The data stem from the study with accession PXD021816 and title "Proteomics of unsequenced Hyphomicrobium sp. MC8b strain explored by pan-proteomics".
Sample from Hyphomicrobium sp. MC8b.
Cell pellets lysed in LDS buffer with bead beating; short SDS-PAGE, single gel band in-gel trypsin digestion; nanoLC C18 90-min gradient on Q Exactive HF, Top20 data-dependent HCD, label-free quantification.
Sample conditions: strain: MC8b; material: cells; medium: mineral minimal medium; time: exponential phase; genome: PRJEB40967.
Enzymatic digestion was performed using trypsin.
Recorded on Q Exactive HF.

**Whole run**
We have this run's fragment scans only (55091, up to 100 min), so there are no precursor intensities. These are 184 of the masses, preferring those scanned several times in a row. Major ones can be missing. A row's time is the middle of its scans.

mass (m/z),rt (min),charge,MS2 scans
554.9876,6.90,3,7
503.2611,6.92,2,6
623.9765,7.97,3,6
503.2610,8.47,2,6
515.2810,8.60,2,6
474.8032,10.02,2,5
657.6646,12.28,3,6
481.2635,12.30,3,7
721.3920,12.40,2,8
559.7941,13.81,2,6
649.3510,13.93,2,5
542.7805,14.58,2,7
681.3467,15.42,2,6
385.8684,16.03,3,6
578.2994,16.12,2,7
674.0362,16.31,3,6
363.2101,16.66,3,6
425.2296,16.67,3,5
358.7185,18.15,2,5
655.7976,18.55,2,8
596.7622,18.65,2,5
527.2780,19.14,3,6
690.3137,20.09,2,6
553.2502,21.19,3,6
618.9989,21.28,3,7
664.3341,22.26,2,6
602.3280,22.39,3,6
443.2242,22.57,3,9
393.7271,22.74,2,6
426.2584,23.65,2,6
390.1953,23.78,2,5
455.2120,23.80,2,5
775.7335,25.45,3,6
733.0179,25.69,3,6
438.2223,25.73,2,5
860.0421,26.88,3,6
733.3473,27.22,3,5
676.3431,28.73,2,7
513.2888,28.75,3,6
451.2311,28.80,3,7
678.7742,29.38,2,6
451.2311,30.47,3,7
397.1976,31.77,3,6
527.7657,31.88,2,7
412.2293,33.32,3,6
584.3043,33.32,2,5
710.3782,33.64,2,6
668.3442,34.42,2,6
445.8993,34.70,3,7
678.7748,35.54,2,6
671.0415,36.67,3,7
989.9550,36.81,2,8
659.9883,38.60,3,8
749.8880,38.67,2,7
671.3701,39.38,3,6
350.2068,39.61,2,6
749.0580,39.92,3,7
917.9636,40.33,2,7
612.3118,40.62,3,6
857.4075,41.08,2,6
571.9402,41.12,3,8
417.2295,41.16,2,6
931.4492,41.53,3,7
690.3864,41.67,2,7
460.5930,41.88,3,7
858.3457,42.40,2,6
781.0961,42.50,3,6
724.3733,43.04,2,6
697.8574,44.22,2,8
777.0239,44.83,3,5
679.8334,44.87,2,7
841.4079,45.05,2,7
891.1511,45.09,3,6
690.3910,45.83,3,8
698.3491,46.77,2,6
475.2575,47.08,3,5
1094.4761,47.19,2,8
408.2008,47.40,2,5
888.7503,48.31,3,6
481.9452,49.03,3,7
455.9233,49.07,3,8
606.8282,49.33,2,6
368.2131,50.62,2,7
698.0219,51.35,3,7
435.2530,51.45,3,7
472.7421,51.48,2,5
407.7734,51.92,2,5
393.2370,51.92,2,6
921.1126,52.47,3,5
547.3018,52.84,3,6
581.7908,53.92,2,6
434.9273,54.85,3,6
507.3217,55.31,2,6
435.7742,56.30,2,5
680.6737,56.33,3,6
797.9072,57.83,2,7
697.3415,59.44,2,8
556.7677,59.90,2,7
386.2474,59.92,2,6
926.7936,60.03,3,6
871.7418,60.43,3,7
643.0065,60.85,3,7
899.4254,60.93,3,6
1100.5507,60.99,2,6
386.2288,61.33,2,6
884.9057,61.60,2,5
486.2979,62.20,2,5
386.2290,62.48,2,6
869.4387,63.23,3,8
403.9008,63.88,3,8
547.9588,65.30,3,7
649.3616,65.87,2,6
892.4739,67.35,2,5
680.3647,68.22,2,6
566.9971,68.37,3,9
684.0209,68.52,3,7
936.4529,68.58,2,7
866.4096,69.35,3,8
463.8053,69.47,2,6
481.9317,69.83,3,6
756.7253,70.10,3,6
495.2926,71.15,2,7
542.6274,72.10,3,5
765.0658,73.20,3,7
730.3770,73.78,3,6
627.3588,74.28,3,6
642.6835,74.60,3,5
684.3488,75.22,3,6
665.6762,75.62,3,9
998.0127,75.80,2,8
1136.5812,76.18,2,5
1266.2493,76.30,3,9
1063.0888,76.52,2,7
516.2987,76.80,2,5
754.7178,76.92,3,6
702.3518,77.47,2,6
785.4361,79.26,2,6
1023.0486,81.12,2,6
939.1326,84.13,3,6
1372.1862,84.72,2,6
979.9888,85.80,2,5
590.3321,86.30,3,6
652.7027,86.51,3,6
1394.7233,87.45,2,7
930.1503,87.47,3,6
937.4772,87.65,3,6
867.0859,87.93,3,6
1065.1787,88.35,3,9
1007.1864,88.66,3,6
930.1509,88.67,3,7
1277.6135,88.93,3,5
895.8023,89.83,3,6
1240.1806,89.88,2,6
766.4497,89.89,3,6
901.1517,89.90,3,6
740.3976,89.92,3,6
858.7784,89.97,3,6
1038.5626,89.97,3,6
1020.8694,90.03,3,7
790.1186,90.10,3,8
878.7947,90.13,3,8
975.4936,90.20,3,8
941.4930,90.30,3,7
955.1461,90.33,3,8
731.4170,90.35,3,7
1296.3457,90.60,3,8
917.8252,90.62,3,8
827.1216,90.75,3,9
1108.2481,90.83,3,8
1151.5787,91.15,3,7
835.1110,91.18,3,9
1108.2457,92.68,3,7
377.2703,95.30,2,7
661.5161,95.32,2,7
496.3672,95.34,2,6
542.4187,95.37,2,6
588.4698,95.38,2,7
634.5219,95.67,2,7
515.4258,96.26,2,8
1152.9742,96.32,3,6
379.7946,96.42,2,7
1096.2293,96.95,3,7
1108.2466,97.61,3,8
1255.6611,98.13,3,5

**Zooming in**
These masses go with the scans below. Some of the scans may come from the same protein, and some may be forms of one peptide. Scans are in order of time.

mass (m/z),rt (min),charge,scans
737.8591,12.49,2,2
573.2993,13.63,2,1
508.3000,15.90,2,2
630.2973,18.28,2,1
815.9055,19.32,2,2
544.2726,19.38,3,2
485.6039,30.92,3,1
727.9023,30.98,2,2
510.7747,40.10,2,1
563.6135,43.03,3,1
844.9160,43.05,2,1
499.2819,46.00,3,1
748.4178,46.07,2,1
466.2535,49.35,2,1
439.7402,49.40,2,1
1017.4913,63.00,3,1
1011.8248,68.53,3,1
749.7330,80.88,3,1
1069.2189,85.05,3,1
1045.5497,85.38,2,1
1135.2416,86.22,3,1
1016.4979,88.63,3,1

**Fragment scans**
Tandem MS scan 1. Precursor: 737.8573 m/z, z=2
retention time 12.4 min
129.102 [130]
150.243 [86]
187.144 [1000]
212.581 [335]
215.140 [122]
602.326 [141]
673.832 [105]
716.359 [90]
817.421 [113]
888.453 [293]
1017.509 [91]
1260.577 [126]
Annotation: 817.421 y7 | 888.453 y8 +A | 1017.509 y9 +E | 1260.577 y11 +EN | 215.140 b2 +TI | 129.102 y1-H2O | 187.144 a2
Suggested sequence: TIENEASNPDRTK
How sure: 0.85
Competing matches: something else 0.15

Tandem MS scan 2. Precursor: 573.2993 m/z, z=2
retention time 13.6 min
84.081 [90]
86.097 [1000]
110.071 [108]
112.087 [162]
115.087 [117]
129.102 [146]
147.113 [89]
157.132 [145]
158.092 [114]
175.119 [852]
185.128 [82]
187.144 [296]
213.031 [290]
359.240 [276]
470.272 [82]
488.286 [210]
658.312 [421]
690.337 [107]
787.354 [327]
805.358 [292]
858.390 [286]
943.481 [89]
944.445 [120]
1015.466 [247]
Annotation: 175.119 y1 +R | 359.240 y3 +AL | 488.286 y4 +E | 690.337 y6 +SD | 805.358 y7 +D | 185.128 b2 +LA | 658.312 b6 | 787.354 b7 +E | 858.390 b8 +A | 158.092 y1-NH3 | 470.272 y4-H2O | 944.445 y8-NH3 | 1015.466 y9-NH3 | 157.132 a2 | 86.097 immonium L/I | 112.087 immonium R-NH3
Suggested sequence: LARDSDEALR
How sure: 0.99

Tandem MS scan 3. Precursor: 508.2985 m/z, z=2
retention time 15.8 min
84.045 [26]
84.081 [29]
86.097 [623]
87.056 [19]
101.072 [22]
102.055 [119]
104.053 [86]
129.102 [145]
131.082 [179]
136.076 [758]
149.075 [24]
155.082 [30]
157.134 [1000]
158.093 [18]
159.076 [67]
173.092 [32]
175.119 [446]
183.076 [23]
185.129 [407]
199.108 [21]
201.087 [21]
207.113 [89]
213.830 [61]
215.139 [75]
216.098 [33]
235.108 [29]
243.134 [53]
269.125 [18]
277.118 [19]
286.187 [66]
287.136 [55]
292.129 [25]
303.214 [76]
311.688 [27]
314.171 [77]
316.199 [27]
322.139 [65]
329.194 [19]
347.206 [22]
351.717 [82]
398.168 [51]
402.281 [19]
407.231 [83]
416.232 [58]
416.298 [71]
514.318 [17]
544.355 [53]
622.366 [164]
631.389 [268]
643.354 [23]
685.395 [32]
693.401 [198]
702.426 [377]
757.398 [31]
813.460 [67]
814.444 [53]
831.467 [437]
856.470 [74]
Annotation: 175.119 y1 +R | 303.214 y2 +K | 416.298 y3 +L | 544.355 y4 +Q | 631.389 y5 +S | 316.199 y5^2+ | 702.426 y6 +A | 351.717 y6^2+ | 831.467 y7 +E | 185.129 b2 +AL | 314.171 b3 +E | 158.093 y1-NH3 | 286.187 y2-NH3 | 685.395 y6-NH3 | 813.460 y7-H2O | 814.444 y7-NH3 | 407.231 y7-H2O^2+ | 157.134 a2 | 131.082 int(AS-CO) | 159.076 int(AS) | 173.092 int(EA-CO) | 183.076 int(EA-H2O) | 201.087 int(EA) | 215.139 int(LE-CO) | 216.098 int(SQ) | 243.134 int(LE) | 269.125 int(ASQ-H2O) | 287.136 int(ASQ) | 84.045 immonium E-H2O | 84.081 immonium K-NH3 | 86.097 immonium L/I | 101.072 immonium Q | 102.055 immonium E
Suggested sequence: ALEASQLKR
How sure: 0.99

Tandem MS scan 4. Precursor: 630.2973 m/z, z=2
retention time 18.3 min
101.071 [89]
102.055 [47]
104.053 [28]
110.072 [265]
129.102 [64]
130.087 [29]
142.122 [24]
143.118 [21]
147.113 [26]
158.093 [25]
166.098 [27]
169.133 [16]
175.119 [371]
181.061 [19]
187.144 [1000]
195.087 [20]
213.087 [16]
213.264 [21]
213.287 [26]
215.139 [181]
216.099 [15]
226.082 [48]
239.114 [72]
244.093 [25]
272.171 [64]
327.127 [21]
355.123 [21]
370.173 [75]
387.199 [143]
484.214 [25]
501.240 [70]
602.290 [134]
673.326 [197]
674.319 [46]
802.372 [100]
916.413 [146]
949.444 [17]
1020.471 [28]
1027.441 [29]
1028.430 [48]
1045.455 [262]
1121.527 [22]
Annotation: no ion series assigned
Suggested sequence: no peptide assigned

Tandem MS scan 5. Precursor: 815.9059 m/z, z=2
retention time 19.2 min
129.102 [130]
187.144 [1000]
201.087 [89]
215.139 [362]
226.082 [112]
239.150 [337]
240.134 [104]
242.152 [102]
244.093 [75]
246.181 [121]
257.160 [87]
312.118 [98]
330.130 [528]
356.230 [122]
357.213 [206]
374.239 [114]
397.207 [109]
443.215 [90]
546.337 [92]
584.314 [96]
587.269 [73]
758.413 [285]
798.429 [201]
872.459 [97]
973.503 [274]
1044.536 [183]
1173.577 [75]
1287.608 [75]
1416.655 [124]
Compared with scan 1, this peptide measures about 156.10 Da heavier. The peaks in common include that scan's b2. Moved by the same mass: scan 1's y7 to 973.503 (y9 here), y8 to 1044.536 (y10 here), y11 to 1416.655 (y13 here).
Annotation: 973.503 y9 | 1044.536 y10 +A | 1173.577 y11 +E | 1287.608 y12 +N | 1416.655 y13 +E | 215.139 b2 +TI | 587.269 b5 +ENE | 187.144 a2 | 201.087 int(EA) | 226.082 int(EN-H2O) | 244.093 int(EN)
Suggested sequence: TIENEASNPDRTKVG
How sure: 0.90

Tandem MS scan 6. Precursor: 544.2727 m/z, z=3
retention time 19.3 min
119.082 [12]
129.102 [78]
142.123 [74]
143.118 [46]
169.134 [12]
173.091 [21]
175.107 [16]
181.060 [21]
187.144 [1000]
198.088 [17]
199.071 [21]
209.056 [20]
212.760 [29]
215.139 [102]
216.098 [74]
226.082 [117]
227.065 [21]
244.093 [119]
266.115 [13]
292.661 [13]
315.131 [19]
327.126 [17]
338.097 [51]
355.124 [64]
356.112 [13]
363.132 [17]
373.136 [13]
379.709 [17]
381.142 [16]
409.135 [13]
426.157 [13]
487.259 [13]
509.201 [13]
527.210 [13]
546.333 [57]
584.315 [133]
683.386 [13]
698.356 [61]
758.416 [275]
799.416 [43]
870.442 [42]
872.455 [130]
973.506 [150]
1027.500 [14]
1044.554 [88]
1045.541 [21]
The same neutral mass as scan 5, in a different charge state and at about the same time. Recurring here: that scan's b2, y9 and y10.
Annotation: 175.107 y2 +VG | 973.506 y9 | 487.259 y9^2+ | 1044.554 y10 +A | 215.139 b2 +TI | 1027.500 y10-NH3 | 187.144 a2 | 216.098 int(EN-CO) | 226.082 int(EN-H2O) | 244.093 int(EN) | 315.131 int(NEA) | 355.124 int(ENE-H2O) | 373.136 int(ENE)
Suggested sequence: TIENEASNPDRTKVG
How sure: 0.90

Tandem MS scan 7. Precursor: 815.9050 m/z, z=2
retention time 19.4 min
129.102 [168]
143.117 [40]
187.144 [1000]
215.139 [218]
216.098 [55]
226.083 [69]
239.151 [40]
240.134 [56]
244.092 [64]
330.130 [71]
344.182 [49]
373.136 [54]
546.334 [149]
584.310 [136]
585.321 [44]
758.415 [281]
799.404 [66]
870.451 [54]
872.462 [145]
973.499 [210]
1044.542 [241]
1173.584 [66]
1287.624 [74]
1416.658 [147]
The same neutral mass as scan 6, at another charge and at about the same time. The peaks in common include that scan's b2, y9 and y10.
Annotation: 973.499 y9 | 1044.542 y10 +A | 1173.584 y11 +E | 1287.624 y12 +N | 1416.658 y13 +E | 215.139 b2 +TI | 344.182 b3 +E | 187.144 a2 | 216.098 int(EN-CO) | 226.083 int(EN-H2O) | 244.092 int(EN) | 373.136 int(ENE)
Suggested sequence: TIENEASNPDRTKVG
How sure: 0.90

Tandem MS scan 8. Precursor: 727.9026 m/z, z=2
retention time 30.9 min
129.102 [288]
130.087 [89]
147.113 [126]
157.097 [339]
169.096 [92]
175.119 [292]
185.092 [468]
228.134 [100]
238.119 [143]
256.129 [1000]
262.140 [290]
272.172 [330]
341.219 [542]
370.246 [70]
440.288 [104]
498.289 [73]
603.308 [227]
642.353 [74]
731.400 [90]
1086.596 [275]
Annotation: 147.113 y1 +K | 262.140 y2 +D | 603.308 y5 +NNI | 731.400 y6 +K | 1086.596 y9 +NQL | 185.092 b2 +SP | 256.129 b3 +A | 129.102 y1-H2O | 130.087 y1-NH3 | 238.119 b3-H2O | 157.097 a2 | 228.134 a3 | 169.096 int(PA) | 370.246 int(QLK)
Suggested sequence: SPAINQLKNNIDK
How sure: 0.99

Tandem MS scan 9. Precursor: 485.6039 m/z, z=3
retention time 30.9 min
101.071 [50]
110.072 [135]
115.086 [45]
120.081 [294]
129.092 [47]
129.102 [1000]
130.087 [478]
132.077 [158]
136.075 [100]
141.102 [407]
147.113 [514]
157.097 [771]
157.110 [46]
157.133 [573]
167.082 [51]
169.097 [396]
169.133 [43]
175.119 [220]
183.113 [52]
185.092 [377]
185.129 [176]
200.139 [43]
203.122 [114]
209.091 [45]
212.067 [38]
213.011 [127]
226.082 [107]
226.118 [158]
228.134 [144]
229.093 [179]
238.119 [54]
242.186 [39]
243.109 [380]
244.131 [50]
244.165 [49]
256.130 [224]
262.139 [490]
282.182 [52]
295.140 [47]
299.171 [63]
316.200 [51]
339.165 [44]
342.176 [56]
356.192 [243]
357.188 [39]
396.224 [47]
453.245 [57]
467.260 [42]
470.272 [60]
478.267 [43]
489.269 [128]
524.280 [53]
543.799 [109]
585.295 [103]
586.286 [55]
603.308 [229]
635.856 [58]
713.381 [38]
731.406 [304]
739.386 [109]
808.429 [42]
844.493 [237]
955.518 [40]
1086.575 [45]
Same neutral mass as scan 8, at another charge and at about the same time. Recurring here: scan 8's b2, b3, y1, y2, y5, y6 and y9.
Annotation: 147.113 y1 +K | 262.139 y2 +D | 489.269 y4 +NI | 603.308 y5 +N | 731.406 y6 +K | 844.493 y7 +L | 1086.575 y9 +NQ | 543.799 y9^2+ | 635.856 y11^2+ +AI | 185.092 b2 +SP | 256.130 b3 +A | 129.102 y1-H2O | 130.087 y1-NH3 | 244.131 y2-H2O | 585.295 y5-H2O | 586.286 y5-NH3 | 955.518 y8-NH3 | 478.267 y8-NH3^2+ | 167.082 b2-H2O | 238.119 b3-H2O | 157.097 a2 | 228.134 a3 | 141.102 int(PA-CO) | 157.133 int(AI-CO) | 169.097 int(PA) | 185.129 int(AI) | 229.093 int(NN) | 242.186 int(LK) | 243.109 int(NQ) | 282.182 int(PAI) | 299.171 int(AIN) | 342.176 int(NNI) | 356.192 int(INQ) | 357.188 int(KNN) | 396.224 int(PAIN) | 470.272 int(LKNN) | 524.280 int(PAINQ) | 101.071 immonium Q
Suggested sequence: SPAINQLKNNIDK
How sure: 0.99

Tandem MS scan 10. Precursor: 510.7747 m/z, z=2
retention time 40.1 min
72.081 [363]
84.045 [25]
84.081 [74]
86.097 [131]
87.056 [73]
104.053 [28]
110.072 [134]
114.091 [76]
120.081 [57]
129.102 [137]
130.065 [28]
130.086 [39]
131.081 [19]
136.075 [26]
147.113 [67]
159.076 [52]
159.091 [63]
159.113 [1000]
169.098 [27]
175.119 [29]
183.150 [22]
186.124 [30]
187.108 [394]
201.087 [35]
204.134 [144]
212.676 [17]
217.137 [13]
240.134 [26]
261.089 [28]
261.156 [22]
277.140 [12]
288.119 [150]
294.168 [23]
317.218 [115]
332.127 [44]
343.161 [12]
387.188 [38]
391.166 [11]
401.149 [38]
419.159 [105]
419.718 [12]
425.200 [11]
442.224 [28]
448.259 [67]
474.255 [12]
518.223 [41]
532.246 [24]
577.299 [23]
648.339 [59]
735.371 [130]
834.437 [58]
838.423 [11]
Annotation: 147.113 y1 +K | 204.134 y2 +G | 317.218 y3 +I | 448.259 y4 +M | 577.299 y5 +E | 648.339 y6 +A | 735.371 y7 +S | 834.437 y8 +V | 187.108 b2 +SV | 129.102 y1-H2O | 130.086 y1-NH3 | 186.124 y2-H2O | 169.098 b2-H2O | 159.113 a2 | 131.081 int(SA-CO) | 159.076 int(SA) | 201.087 int(AE) | 261.089 int(EM) | 288.119 int(SAE) | 332.127 int(AEM) | 387.188 int(VSAE) | 419.159 int(SAEM) | 72.081 immonium V | 84.045 immonium E-H2O | 84.081 immonium K-NH3 | 86.097 immonium L/I | 104.053 immonium M
Suggested sequence: SVVSAEMIGK
How sure: 0.99

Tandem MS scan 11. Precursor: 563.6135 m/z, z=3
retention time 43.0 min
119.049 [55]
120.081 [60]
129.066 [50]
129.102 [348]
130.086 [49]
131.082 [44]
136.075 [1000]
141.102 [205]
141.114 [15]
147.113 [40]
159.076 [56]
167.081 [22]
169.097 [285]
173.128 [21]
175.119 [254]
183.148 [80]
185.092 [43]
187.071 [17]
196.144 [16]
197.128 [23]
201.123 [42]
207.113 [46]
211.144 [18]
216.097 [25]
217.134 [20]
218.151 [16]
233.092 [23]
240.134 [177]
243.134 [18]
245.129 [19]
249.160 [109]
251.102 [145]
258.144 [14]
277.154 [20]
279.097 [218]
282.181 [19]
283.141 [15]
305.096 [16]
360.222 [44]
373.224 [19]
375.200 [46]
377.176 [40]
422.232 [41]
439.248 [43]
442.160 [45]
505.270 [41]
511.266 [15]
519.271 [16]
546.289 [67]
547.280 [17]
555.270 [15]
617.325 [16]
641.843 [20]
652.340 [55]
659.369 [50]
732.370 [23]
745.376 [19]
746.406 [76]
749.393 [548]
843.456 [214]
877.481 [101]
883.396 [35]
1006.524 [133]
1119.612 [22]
Annotation: 175.119 y1 +R | 377.176 y3 +SD | 505.270 y4 +K | 652.340 y5 +F | 749.393 y6 +P | 375.200 y6^2+ | 877.481 y7 +K | 439.248 y7^2+ | 1006.524 y8 +E | 1119.612 y9 +I | 641.843 y10^2+ +Y | 129.066 b2 +GA | 732.370 y6-NH3 | 217.134 int(PF-CO) | 240.134 int(EK-H2O) | 243.134 int(IE) | 245.129 int(PF) | 249.160 int(YI-CO) | 251.102 int(YD-CO) | 258.144 int(EK) | 277.154 int(YI) | 279.097 int(YD) | 373.224 int(KPF) | 442.160 int(YDY) | 120.081 immonium F | 136.075 immonium Y
Suggested sequence: GAYDYIEKPFKSDR
How sure: 0.99

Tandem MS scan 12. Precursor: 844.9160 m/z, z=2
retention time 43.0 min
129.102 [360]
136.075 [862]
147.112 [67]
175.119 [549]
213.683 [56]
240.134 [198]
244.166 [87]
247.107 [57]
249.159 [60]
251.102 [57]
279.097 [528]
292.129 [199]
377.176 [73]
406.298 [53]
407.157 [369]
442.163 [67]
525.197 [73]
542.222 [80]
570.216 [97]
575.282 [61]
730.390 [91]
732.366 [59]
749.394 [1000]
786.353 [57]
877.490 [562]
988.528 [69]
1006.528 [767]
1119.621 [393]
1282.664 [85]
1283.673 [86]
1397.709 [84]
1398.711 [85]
Same neutral mass as scan 11, at another charge and at about the same time. The peaks in common include that scan's y1, y3, y6, y7, y8 and y9.
Annotation: 175.119 y1 +R | 377.176 y3 +SD | 749.394 y6 +PFK | 877.490 y7 +K | 1006.528 y8 +E | 1119.621 y9 +I | 1282.664 y10 +Y | 1397.709 y11 +D | 292.129 b3 +GAY | 407.157 b4 +D | 570.216 b5 +Y | 732.366 y6-NH3 | 988.528 y8-H2O | 542.222 a5 | 251.102 int(YD-CO) | 279.097 int(YD) | 442.163 int(YDY) | 575.282 int(PFKSD) | 136.075 immonium Y | 1283.673 y10 M+1 | 1398.711 y11 M+1
Suggested sequence: GAYDYIEKPFKSDR
How sure: 0.99

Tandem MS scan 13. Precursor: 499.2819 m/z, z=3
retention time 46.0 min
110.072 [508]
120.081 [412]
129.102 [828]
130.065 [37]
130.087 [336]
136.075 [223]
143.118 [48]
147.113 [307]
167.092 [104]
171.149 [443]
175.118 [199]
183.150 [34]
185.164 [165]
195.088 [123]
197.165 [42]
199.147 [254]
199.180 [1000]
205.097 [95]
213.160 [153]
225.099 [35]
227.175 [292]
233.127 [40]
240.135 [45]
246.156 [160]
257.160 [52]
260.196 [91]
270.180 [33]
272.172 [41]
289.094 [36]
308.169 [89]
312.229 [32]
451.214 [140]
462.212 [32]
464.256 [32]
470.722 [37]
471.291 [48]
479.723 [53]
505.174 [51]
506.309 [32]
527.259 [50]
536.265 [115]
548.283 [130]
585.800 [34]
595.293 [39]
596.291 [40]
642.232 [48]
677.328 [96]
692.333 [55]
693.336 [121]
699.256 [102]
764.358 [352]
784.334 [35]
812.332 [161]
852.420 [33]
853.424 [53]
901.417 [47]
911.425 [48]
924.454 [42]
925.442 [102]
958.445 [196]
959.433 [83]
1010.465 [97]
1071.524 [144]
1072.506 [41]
Annotation: 147.113 y1 +K | 548.283 y5 | 677.328 y6 +E | 764.358 y7 +S | 901.417 y8 +H | 451.214 y8^2+ | 958.445 y9 +G | 479.723 y9^2+ | 1071.524 y10 +L | 536.265 y10^2+ | 585.800 y11^2+ +V | 227.175 b2 +LI | 129.102 y1-H2O | 130.087 y1-NH3 | 470.722 y9-H2O^2+ | 527.259 y10-H2O^2+ | 199.180 a2 | 167.092 int(GH-CO) | 185.164 int(IV-CO) | 195.088 int(GH) | 213.160 int(IV) | 225.099 int(HS) | 270.180 int(VLG) | 308.169 int(LGH) | 312.229 int(IVV) | 110.072 immonium H
Suggested sequence: LIVVLGHSEC[Propionamide]GAVK
How sure: 0.70
Competing matches: something else 0.30

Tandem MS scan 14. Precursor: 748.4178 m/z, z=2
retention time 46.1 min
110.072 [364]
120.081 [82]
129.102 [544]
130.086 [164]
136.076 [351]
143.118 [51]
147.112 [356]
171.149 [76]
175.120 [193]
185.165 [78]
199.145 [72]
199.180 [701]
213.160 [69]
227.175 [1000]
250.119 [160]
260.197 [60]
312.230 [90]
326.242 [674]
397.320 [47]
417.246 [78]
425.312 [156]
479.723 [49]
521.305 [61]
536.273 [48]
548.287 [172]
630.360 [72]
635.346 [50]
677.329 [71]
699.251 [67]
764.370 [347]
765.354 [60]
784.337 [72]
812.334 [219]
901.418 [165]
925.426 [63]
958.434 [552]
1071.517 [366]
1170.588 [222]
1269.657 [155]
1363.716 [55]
Annotation: 147.112 y1 +K | 548.287 y5 | 677.329 y6 +E | 764.370 y7 +S | 901.418 y8 +H | 958.434 y9 +G | 479.723 y9^2+ | 1071.517 y10 +L | 536.273 y10^2+ | 1170.588 y11 +V | 1269.657 y12 +V | 227.175 b2 +LI | 326.242 b3 +V | 425.312 b4 +V | 129.102 y1-H2O | 130.086 y1-NH3 | 199.180 a2 | 171.149 int(VV-CO) | 185.165 int(IV-CO) | 199.145 int(VV) | 213.160 int(IV) | 110.072 immonium H
Suggested sequence: LIVVLGHSEC[Propionamide]GAVK
How sure: 0.70
Competing matches: something else 0.30

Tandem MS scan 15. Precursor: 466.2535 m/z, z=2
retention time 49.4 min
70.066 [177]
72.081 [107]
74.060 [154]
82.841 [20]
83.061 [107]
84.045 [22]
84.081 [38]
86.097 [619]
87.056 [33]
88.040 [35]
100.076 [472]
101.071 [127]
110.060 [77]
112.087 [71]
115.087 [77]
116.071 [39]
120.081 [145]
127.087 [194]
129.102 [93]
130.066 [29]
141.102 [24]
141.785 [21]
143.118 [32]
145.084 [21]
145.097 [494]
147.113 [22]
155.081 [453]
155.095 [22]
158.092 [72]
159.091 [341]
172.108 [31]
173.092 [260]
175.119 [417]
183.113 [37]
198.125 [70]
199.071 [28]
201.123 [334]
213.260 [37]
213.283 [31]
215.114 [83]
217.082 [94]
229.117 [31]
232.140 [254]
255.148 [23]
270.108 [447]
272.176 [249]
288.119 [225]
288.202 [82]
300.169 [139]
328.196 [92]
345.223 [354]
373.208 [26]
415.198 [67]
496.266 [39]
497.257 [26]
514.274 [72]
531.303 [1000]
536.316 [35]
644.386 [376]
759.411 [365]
Annotation: 175.119 y1 +R | 232.140 y2 +G | 345.223 y3 +I | 531.303 y4 +W | 644.386 y5 +I | 759.411 y6 +D | 173.092 b2 +AT | 288.119 b3 +D | 158.092 y1-NH3 | 215.114 y2-NH3 | 328.196 y3-NH3 | 514.274 y4-NH3 | 155.081 b2-H2O | 270.108 b3-H2O | 145.097 a2 | 199.071 int(TD-H2O) | 201.123 int(DI-CO) | 217.082 int(TD) | 229.117 int(DI) | 272.176 int(IW-CO) | 300.169 int(IW) | 415.198 int(DIW) | 74.060 immonium T | 86.097 immonium L/I | 88.040 immonium D | 112.087 immonium R-NH3 | 159.091 immonium W
Suggested sequence: ATDIWIGR
How sure: 0.99

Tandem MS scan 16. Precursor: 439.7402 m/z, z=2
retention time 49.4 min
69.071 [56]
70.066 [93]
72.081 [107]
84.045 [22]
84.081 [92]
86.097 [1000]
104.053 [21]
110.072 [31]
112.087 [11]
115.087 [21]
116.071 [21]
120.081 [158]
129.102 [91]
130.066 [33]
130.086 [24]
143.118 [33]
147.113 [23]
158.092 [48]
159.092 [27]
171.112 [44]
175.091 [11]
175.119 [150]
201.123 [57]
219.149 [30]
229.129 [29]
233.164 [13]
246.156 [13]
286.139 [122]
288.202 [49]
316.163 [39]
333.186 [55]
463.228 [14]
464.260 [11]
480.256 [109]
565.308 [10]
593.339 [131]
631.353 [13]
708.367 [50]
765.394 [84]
Annotation: 175.119 y1 +R | 246.156 y2 +A | 333.186 y3 +S | 480.256 y4 +F | 593.339 y5 +I | 708.367 y6 +D | 765.394 y7 +G | 171.112 b2 +IG | 286.139 b3 +D | 158.092 y1-NH3 | 229.129 y2-NH3 | 316.163 y3-NH3 | 463.228 y4-NH3 | 143.118 a2 | 86.097 immonium L/I | 112.087 immonium R-NH3 | 120.081 immonium F
Suggested sequence: IGDIFSAR
How sure: 0.99

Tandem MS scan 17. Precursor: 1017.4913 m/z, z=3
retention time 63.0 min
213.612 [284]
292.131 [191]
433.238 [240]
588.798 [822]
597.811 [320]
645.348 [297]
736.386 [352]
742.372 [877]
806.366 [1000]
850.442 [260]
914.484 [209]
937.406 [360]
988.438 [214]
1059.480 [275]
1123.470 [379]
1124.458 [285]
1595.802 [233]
Annotation: 433.238 y4 | 806.366 y7 +PM[Oxidation]E | 937.406 y8 +M | 1123.470 y10 +AD | 597.811 b12^2+ | 742.372 y7-CH4SO | 988.438 y9-CH4SO | 588.798 b12-H2O^2+ | 645.348 b13-H2O^2+
Suggested sequence: KVGALEEAHTGTLYIDEVADMPM[Oxidation]ETQGK picked at isotope +1
How sure: 0.50
Competing matches: KVGALEEAHTGTLYIDEVADMP[Oxidation]METQGK picked at isotope +1 0.10; something else 0.40
The fragments leave the site open.

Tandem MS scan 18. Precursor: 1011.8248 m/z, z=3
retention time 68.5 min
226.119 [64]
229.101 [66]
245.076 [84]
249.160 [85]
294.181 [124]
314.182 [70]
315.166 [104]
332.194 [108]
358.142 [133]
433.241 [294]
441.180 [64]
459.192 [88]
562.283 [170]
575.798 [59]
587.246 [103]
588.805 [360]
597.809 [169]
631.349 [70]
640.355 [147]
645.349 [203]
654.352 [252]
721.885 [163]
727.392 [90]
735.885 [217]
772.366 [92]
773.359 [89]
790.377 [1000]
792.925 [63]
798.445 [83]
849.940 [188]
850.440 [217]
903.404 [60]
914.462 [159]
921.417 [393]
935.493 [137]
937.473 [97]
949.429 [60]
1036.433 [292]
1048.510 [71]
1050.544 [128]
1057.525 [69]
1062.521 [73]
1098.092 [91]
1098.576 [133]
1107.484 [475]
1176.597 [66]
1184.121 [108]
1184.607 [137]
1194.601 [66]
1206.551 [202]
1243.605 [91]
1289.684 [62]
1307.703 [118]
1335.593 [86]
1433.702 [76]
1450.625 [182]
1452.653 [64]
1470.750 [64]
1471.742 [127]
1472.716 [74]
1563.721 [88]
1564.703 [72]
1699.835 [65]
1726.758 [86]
Annotation: 332.194 y3 +QGK | 433.241 y4 +T | 562.283 y5 +E | 790.377 y7 +PM | 921.417 y8 +M | 1036.433 y9 +D | 1107.484 y10 +A | 1206.551 y11 +V | 1335.593 y12 +E | 1450.625 y13 +D | 1563.721 y14 +I | 1726.758 y15 +Y | 727.392 b7 | 798.445 b8 +A | 935.493 b9 +H | 1194.601 b12 +TGT | 597.809 b12^2+ | 1307.703 b13 +L | 654.352 b13^2+ | 1470.750 b14 +Y | 735.885 b14^2+ | 849.940 b16^2+ +ID | 914.462 b17^2+ +E | 314.182 y3-H2O | 315.166 y3-NH3 | 772.366 y7-H2O | 773.359 y7-NH3 | 903.404 y8-H2O | 1176.597 b12-H2O | 588.805 b12-H2O^2+ | 1289.684 b13-H2O | 645.349 b13-H2O^2+ | 1048.510 b20-NH3^2+ | 229.101 int(MP) | 245.076 int(DE) | 358.142 int(PME) | 459.192 int(PMET) | 587.246 int(PMETQ) | 850.440 b16^2+ M+1
Suggested sequence: KVGALEEAHTGTLYIDEVADMPMETQGK
How sure: 0.99

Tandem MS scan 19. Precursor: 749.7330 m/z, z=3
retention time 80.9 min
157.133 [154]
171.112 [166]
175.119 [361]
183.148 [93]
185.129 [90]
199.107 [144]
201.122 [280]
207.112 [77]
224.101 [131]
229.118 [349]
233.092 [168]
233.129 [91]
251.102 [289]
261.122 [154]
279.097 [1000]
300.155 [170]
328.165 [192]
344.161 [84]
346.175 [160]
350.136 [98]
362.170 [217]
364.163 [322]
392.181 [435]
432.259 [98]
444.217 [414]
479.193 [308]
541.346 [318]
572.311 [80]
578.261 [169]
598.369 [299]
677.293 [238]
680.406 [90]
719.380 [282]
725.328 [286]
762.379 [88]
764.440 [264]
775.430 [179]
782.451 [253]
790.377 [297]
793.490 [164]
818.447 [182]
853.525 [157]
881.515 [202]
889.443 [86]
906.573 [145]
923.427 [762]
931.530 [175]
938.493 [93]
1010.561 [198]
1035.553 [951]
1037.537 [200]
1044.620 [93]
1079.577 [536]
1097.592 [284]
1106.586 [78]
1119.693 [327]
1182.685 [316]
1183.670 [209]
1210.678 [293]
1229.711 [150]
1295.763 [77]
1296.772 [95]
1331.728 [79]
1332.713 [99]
Annotation: 364.163 y3 +C[Carbamidomethyl]GK | 479.193 y4 +D | 578.261 y5 +V | 725.328 y6 +F | 923.427 y8 +PT | 541.346 b5 | 598.369 b6 +G | 782.451 b8 +PS | 881.515 b9 +V | 1010.561 b10 +E | 1097.592 b11 +S | 1210.678 b12 +L | 764.440 b8-H2O | 432.259 b9-H2O^2+ | 1079.577 b11-H2O | 853.525 a9 | 1182.685 a12 | 328.165 int(PTF-H2O) | 346.175 int(PTF) | 362.170 int(FVD)
Suggested sequence: RGTLIGPSVESLLPTFVDC[Carbamidomethyl]GK picked at isotope +1
How sure: 0.99

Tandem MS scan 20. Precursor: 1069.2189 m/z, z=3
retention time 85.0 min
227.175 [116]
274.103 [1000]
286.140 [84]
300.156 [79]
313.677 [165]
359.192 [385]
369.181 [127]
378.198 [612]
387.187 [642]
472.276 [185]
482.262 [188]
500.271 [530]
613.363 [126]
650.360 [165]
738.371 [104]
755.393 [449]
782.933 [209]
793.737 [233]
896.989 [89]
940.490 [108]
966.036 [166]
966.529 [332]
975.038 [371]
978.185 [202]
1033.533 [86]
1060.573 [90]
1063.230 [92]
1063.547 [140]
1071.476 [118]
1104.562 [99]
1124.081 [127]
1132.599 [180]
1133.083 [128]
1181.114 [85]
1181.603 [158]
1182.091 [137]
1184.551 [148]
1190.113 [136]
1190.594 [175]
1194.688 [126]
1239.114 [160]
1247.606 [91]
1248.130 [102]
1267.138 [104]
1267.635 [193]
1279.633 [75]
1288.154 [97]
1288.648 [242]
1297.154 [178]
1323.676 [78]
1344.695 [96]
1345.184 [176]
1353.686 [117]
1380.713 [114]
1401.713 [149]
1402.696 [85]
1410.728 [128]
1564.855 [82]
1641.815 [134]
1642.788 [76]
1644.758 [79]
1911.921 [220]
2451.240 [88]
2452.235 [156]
Annotation: 313.677 y5^2+ | 755.393 y6 +E | 378.198 y6^2+ | 1564.855 y14 | 782.933 y14^2+ | 975.038 y17^2+ +IRD | 1132.599 y20^2+ +EAD | 1190.113 y21^2+ +D | 1247.606 y22^2+ +D | 1297.154 y23^2+ +V | 1353.686 y24^2+ +I | 978.185 y26^3+ +IL | 274.103 b3 +SAD | 387.187 b4 +I | 500.271 b5 +L | 613.363 b6 +I | 1641.815 b15 | 2451.240 b23 | 738.371 y6-NH3 | 966.036 y17-H2O^2+ | 966.529 y17-NH3^2+ | 1124.081 y20-NH3^2+ | 1181.114 y21-H2O^2+ | 1181.603 y21-NH3^2+ | 1239.114 y22-NH3^2+ | 1288.154 y23-H2O^2+ | 1288.648 y23-NH3^2+ | 1344.695 y24-H2O^2+ | 1345.184 y24-NH3^2+ | 1401.713 y25-NH3^2+ | 369.181 b4-H2O | 482.262 b5-H2O | 359.192 a4 | 472.276 a5 | 1063.230 p-H2O^3+ | 1063.547 p-NH3^3+ | 227.175 int(IL) | 300.156 int(ADI) | 2452.235 b23 M+1
Suggested sequence: SADILIVDDEADIRDLVAGILQDEGHRTR
How sure: 0.90

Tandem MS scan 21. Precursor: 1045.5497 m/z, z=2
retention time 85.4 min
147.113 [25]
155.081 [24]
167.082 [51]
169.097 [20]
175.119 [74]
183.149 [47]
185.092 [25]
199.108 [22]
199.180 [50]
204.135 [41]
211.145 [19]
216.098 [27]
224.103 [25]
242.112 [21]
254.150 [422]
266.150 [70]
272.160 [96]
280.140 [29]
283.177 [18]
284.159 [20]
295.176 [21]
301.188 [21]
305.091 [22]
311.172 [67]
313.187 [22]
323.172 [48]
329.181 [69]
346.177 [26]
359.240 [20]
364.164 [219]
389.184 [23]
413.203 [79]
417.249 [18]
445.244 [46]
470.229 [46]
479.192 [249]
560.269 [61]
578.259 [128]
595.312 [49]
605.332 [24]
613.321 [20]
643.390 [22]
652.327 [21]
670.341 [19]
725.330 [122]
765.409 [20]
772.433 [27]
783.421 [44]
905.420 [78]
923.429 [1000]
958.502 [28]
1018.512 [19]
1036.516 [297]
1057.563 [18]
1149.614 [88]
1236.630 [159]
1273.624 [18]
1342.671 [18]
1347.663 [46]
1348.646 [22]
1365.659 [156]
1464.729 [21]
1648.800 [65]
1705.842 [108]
Annotation: 147.113 y1 +K | 204.135 y2 +G | 364.164 y3 +C[Carbamidomethyl] | 479.192 y4 +D | 578.259 y5 +V | 725.330 y6 +F | 923.429 y8 +PT | 1036.516 y9 +L | 1149.614 y10 +L | 1236.630 y11 +S | 1365.659 y12 +E | 1464.729 y13 +V | 1648.800 y15 +PS | 1705.842 y16 +G | 272.160 b3 +GTL | 905.420 y8-H2O | 1018.512 y9-H2O | 1347.663 y12-H2O | 1348.646 y12-NH3 | 254.150 b3-H2O | 155.081 int(GP) | 167.082 int(PS-H2O) | 183.149 int(LP-CO) | 185.092 int(PS) | 199.108 int(PT) | 211.145 int(LP) | 224.103 int(GPS-H2O) | 242.112 int(GPS) | 266.150 int(PSV-H2O) | 284.159 int(PSV) | 346.177 int(PTF) | 413.203 int(PSVE) | 445.244 int(PTFV) | 560.269 int(PTFVD) | 613.321 int(PSVESL)
Suggested sequence: GTLIGPSVESLLPTFVDC[Carbamidomethyl]GK
How sure: 0.99

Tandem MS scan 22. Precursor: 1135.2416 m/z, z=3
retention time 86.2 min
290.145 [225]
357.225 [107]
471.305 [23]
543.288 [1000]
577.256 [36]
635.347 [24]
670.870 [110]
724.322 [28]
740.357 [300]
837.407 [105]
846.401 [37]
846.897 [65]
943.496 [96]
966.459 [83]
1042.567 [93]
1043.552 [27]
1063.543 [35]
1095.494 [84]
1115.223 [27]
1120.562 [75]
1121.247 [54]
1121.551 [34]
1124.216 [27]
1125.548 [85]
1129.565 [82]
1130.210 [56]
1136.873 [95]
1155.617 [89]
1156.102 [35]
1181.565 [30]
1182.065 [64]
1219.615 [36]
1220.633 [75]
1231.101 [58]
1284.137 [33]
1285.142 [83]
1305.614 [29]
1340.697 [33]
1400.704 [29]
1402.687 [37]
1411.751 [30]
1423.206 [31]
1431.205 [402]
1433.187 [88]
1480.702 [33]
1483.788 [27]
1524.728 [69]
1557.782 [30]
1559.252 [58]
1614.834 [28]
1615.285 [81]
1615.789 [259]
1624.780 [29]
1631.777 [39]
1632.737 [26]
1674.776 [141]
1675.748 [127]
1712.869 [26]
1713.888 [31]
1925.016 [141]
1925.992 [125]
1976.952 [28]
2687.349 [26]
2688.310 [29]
Annotation: 290.145 y2 +DR | 577.256 y5 +GTE | 724.322 y6 +F | 837.407 y7 +L | 966.459 y8 +E | 1095.494 y9 +E | 740.357 y12^2+ +RVE | 846.401 y14^2+ +PD | 1181.565 y21^2+ | 1231.101 y22^2+ +V | 1402.687 y25^2+ +PFV | 1431.205 y26^2+ +G | 357.225 b3 +SLR | 543.288 b5 +AD | 943.496 b9 | 1042.567 b10 +V | 635.347 b12^2+ +LN | 670.870 b13^2+ +A | 1411.751 b14 +A | 1925.016 b19 | 1219.615 b23^2+ | 1284.137 b24^2+ +E | 1340.697 b25^2+ +L | 1557.782 b29^2+ | 1615.285 b30^2+ +D | 1674.776 y14-NH3 | 1129.565 p-NH3^3+ | 846.897 y14^2+ M+1 | 1182.065 y21^2+ M+1 | 1615.789 b30^2+ M+1
Suggested sequence: SLRADGPFVVLNAAAMVPDRVEEELFGTEDR
How sure: 0.99

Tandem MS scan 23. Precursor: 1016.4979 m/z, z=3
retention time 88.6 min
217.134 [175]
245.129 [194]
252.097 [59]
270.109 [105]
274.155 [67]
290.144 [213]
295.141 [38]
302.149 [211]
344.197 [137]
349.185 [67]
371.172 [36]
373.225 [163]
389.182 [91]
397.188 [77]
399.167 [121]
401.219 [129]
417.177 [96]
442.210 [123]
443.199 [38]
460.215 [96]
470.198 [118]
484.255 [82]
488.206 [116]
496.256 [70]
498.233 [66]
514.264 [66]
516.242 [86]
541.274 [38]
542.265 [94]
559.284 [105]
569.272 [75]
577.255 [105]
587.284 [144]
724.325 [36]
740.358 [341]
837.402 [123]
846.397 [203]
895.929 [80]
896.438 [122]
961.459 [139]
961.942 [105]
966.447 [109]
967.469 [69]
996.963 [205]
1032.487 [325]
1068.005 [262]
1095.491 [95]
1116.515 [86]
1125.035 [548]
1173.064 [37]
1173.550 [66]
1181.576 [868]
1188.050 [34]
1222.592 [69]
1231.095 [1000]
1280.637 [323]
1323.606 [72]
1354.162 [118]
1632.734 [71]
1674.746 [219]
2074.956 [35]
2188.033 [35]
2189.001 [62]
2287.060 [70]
Against scan 22, this peptide measures about 356.23 Da lighter. Recurring here: that scan's y6, y7, y8, y9, y12^2+, y14^2+, y21^2+ and y22^2+.
Annotation: 290.144 y2 +DR | 577.255 y5 +GTE | 724.325 y6 +F | 837.402 y7 +L | 966.447 y8 +E | 1095.491 y9 +E | 1323.606 y11 +VE | 740.358 y12^2+ +R | 846.397 y14^2+ +PD | 895.929 y15^2+ +V | 961.459 y16^2+ +M | 996.963 y17^2+ +A | 1032.487 y18^2+ +A | 1068.005 y19^2+ +A | 1125.035 y20^2+ +N | 1181.576 y21^2+ +L | 1231.095 y22^2+ +V | 1280.637 y23^2+ +V | 1354.162 y24^2+ +F | 488.206 b5 | 587.284 b6 +V | 1674.746 y14-NH3 | 1116.515 y20-NH3^2+ | 1173.064 y21-NH3^2+ | 1222.592 y22-NH3^2+ | 470.198 b5-H2O | 569.272 b6-H2O | 896.438 b9-NH3 | 967.469 b10-NH3 | 460.215 a5 | 559.284 a6 | 217.134 int(PF-CO) | 245.129 int(PF) | 270.109 int(DGP) | 302.149 int(GPF) | 344.197 int(PFV) | 401.219 int(GPFV) | 417.177 int(DGPF) | 514.264 int(RVEE)
Suggested sequence: ADGPFVVLNAAAMVPDRVEEELFGTEDR
How sure: 0.99

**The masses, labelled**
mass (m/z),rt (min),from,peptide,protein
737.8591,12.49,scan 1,TIENEASNPDRTK,tatA
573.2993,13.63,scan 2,LARDSDEALR,"Two-component system, NtrC family, nitrogen regulation response regulator NtrX (A0A1I7NWG6)"
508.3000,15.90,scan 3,ALEASQLKR,"Two-component system, NtrC family, nitrogen regulation response regulator NtrX (A0A1I7NWG6)"
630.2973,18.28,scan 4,unknown,-
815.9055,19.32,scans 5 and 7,TIENEASNPDRTKVG,tatA
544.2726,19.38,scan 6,TIENEASNPDRTKVG,tatA
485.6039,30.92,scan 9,SPAINQLKNNIDK,"Two-component system, NtrC family, nitrogen regulation response regulator NtrX (A0A1I7NWG6)"
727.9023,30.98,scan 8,SPAINQLKNNIDK,"Two-component system, NtrC family, nitrogen regulation response regulator NtrX (A0A1I7NWG6)"
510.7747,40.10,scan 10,SVVSAEMIGK,"a variant or close relative of Two-component system, NtrC family, nitrogen regulation response regulator NtrX (A0A1I7NWG6)"
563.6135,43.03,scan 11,GAYDYIEKPFKSDR,"Two-component system, NtrC family, nitrogen regulation response regulator NtrX (A0A1I7NWG6)"
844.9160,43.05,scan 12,GAYDYIEKPFKSDR,"Two-component system, NtrC family, nitrogen regulation response regulator NtrX (A0A1I7NWG6)"
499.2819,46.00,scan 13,LIVVLGHSEC[Propionamide]GAVK (uncertain),"Carbonic anhydrase (A0A1I7N2D8), if the peptide is right"
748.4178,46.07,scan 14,LIVVLGHSEC[Propionamide]GAVK (uncertain),"Carbonic anhydrase (A0A1I7N2D8), if the peptide is right"
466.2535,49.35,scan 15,ATDIWIGR,Polysaccharide lyase (A0A1I7ND48)
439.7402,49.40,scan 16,IGDIFSAR,Carbonic anhydrase (A0A1I7N2D8)
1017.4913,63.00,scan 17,KVGALEEAHTGTLYIDEVADMPM[Oxidation]ETQGK picked at isotope +1 (only a guess),"Two-component system, NtrC family, nitrogen regulation response regulator NtrX (A0A1I7NWG6), if the peptide is right"
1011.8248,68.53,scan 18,KVGALEEAHTGTLYIDEVADMPMETQGK,"Two-component system, NtrC family, nitrogen regulation response regulator NtrX (A0A1I7NWG6)"
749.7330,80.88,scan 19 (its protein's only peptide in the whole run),RGTLIGPSVESLLPTFVDC[Carbamidomethyl]GK picked at isotope +1,Formylmethanofuran dehydrogenase subunit C (N0B5Y6) (rests on one peptide)
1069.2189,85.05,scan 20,SADILIVDDEADIRDLVAGILQDEGHRTR,"Two-component system, NtrC family, nitrogen regulation response regulator NtrX (A0A1I7NWG6)"
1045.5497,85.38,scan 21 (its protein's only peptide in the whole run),GTLIGPSVESLLPTFVDC[Carbamidomethyl]GK,Formylmethanofuran dehydrogenase subunit C (N0B5Y6) (rests on one peptide)
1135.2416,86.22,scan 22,SLRADGPFVVLNAAAMVPDRVEEELFGTEDR,"a variant or close relative of Two-component system, NtrC family, nitrogen regulation response regulator NtrX (A0A1I7NWG6)"
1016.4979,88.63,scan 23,ADGPFVVLNAAAMVPDRVEEELFGTEDR,"a variant or close relative of Two-component system, NtrC family, nitrogen regulation response regulator NtrX (A0A1I7NWG6)"

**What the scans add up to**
- Scans 1, 5, 6 and 7: 2 peptides of Sec-independent protein translocase protein TatA (tatA, N0B3J9, Hyphomicrobium denitrificans). These scans cover residues 55-69 of its 69 residues.
- Scans 2, 3, 8, 9, 10, 11, 12, 18, 20, 22 and 23: 9 peptides of Two-component system, NtrC family, nitrogen regulation response regulator NtrX (SAMN04488557_4015, A0A1I7NWG6, Hyphomicrobium facile) or of its close relatives. Scan 17 may belong here too.
- Scans 19 and 21: 2 peptides of Formylmethanofuran dehydrogenase subunit C (HYPDE_29913, N0B5Y6, Hyphomicrobium denitrificans). These scans cover residues 201-221 of its 270 residues.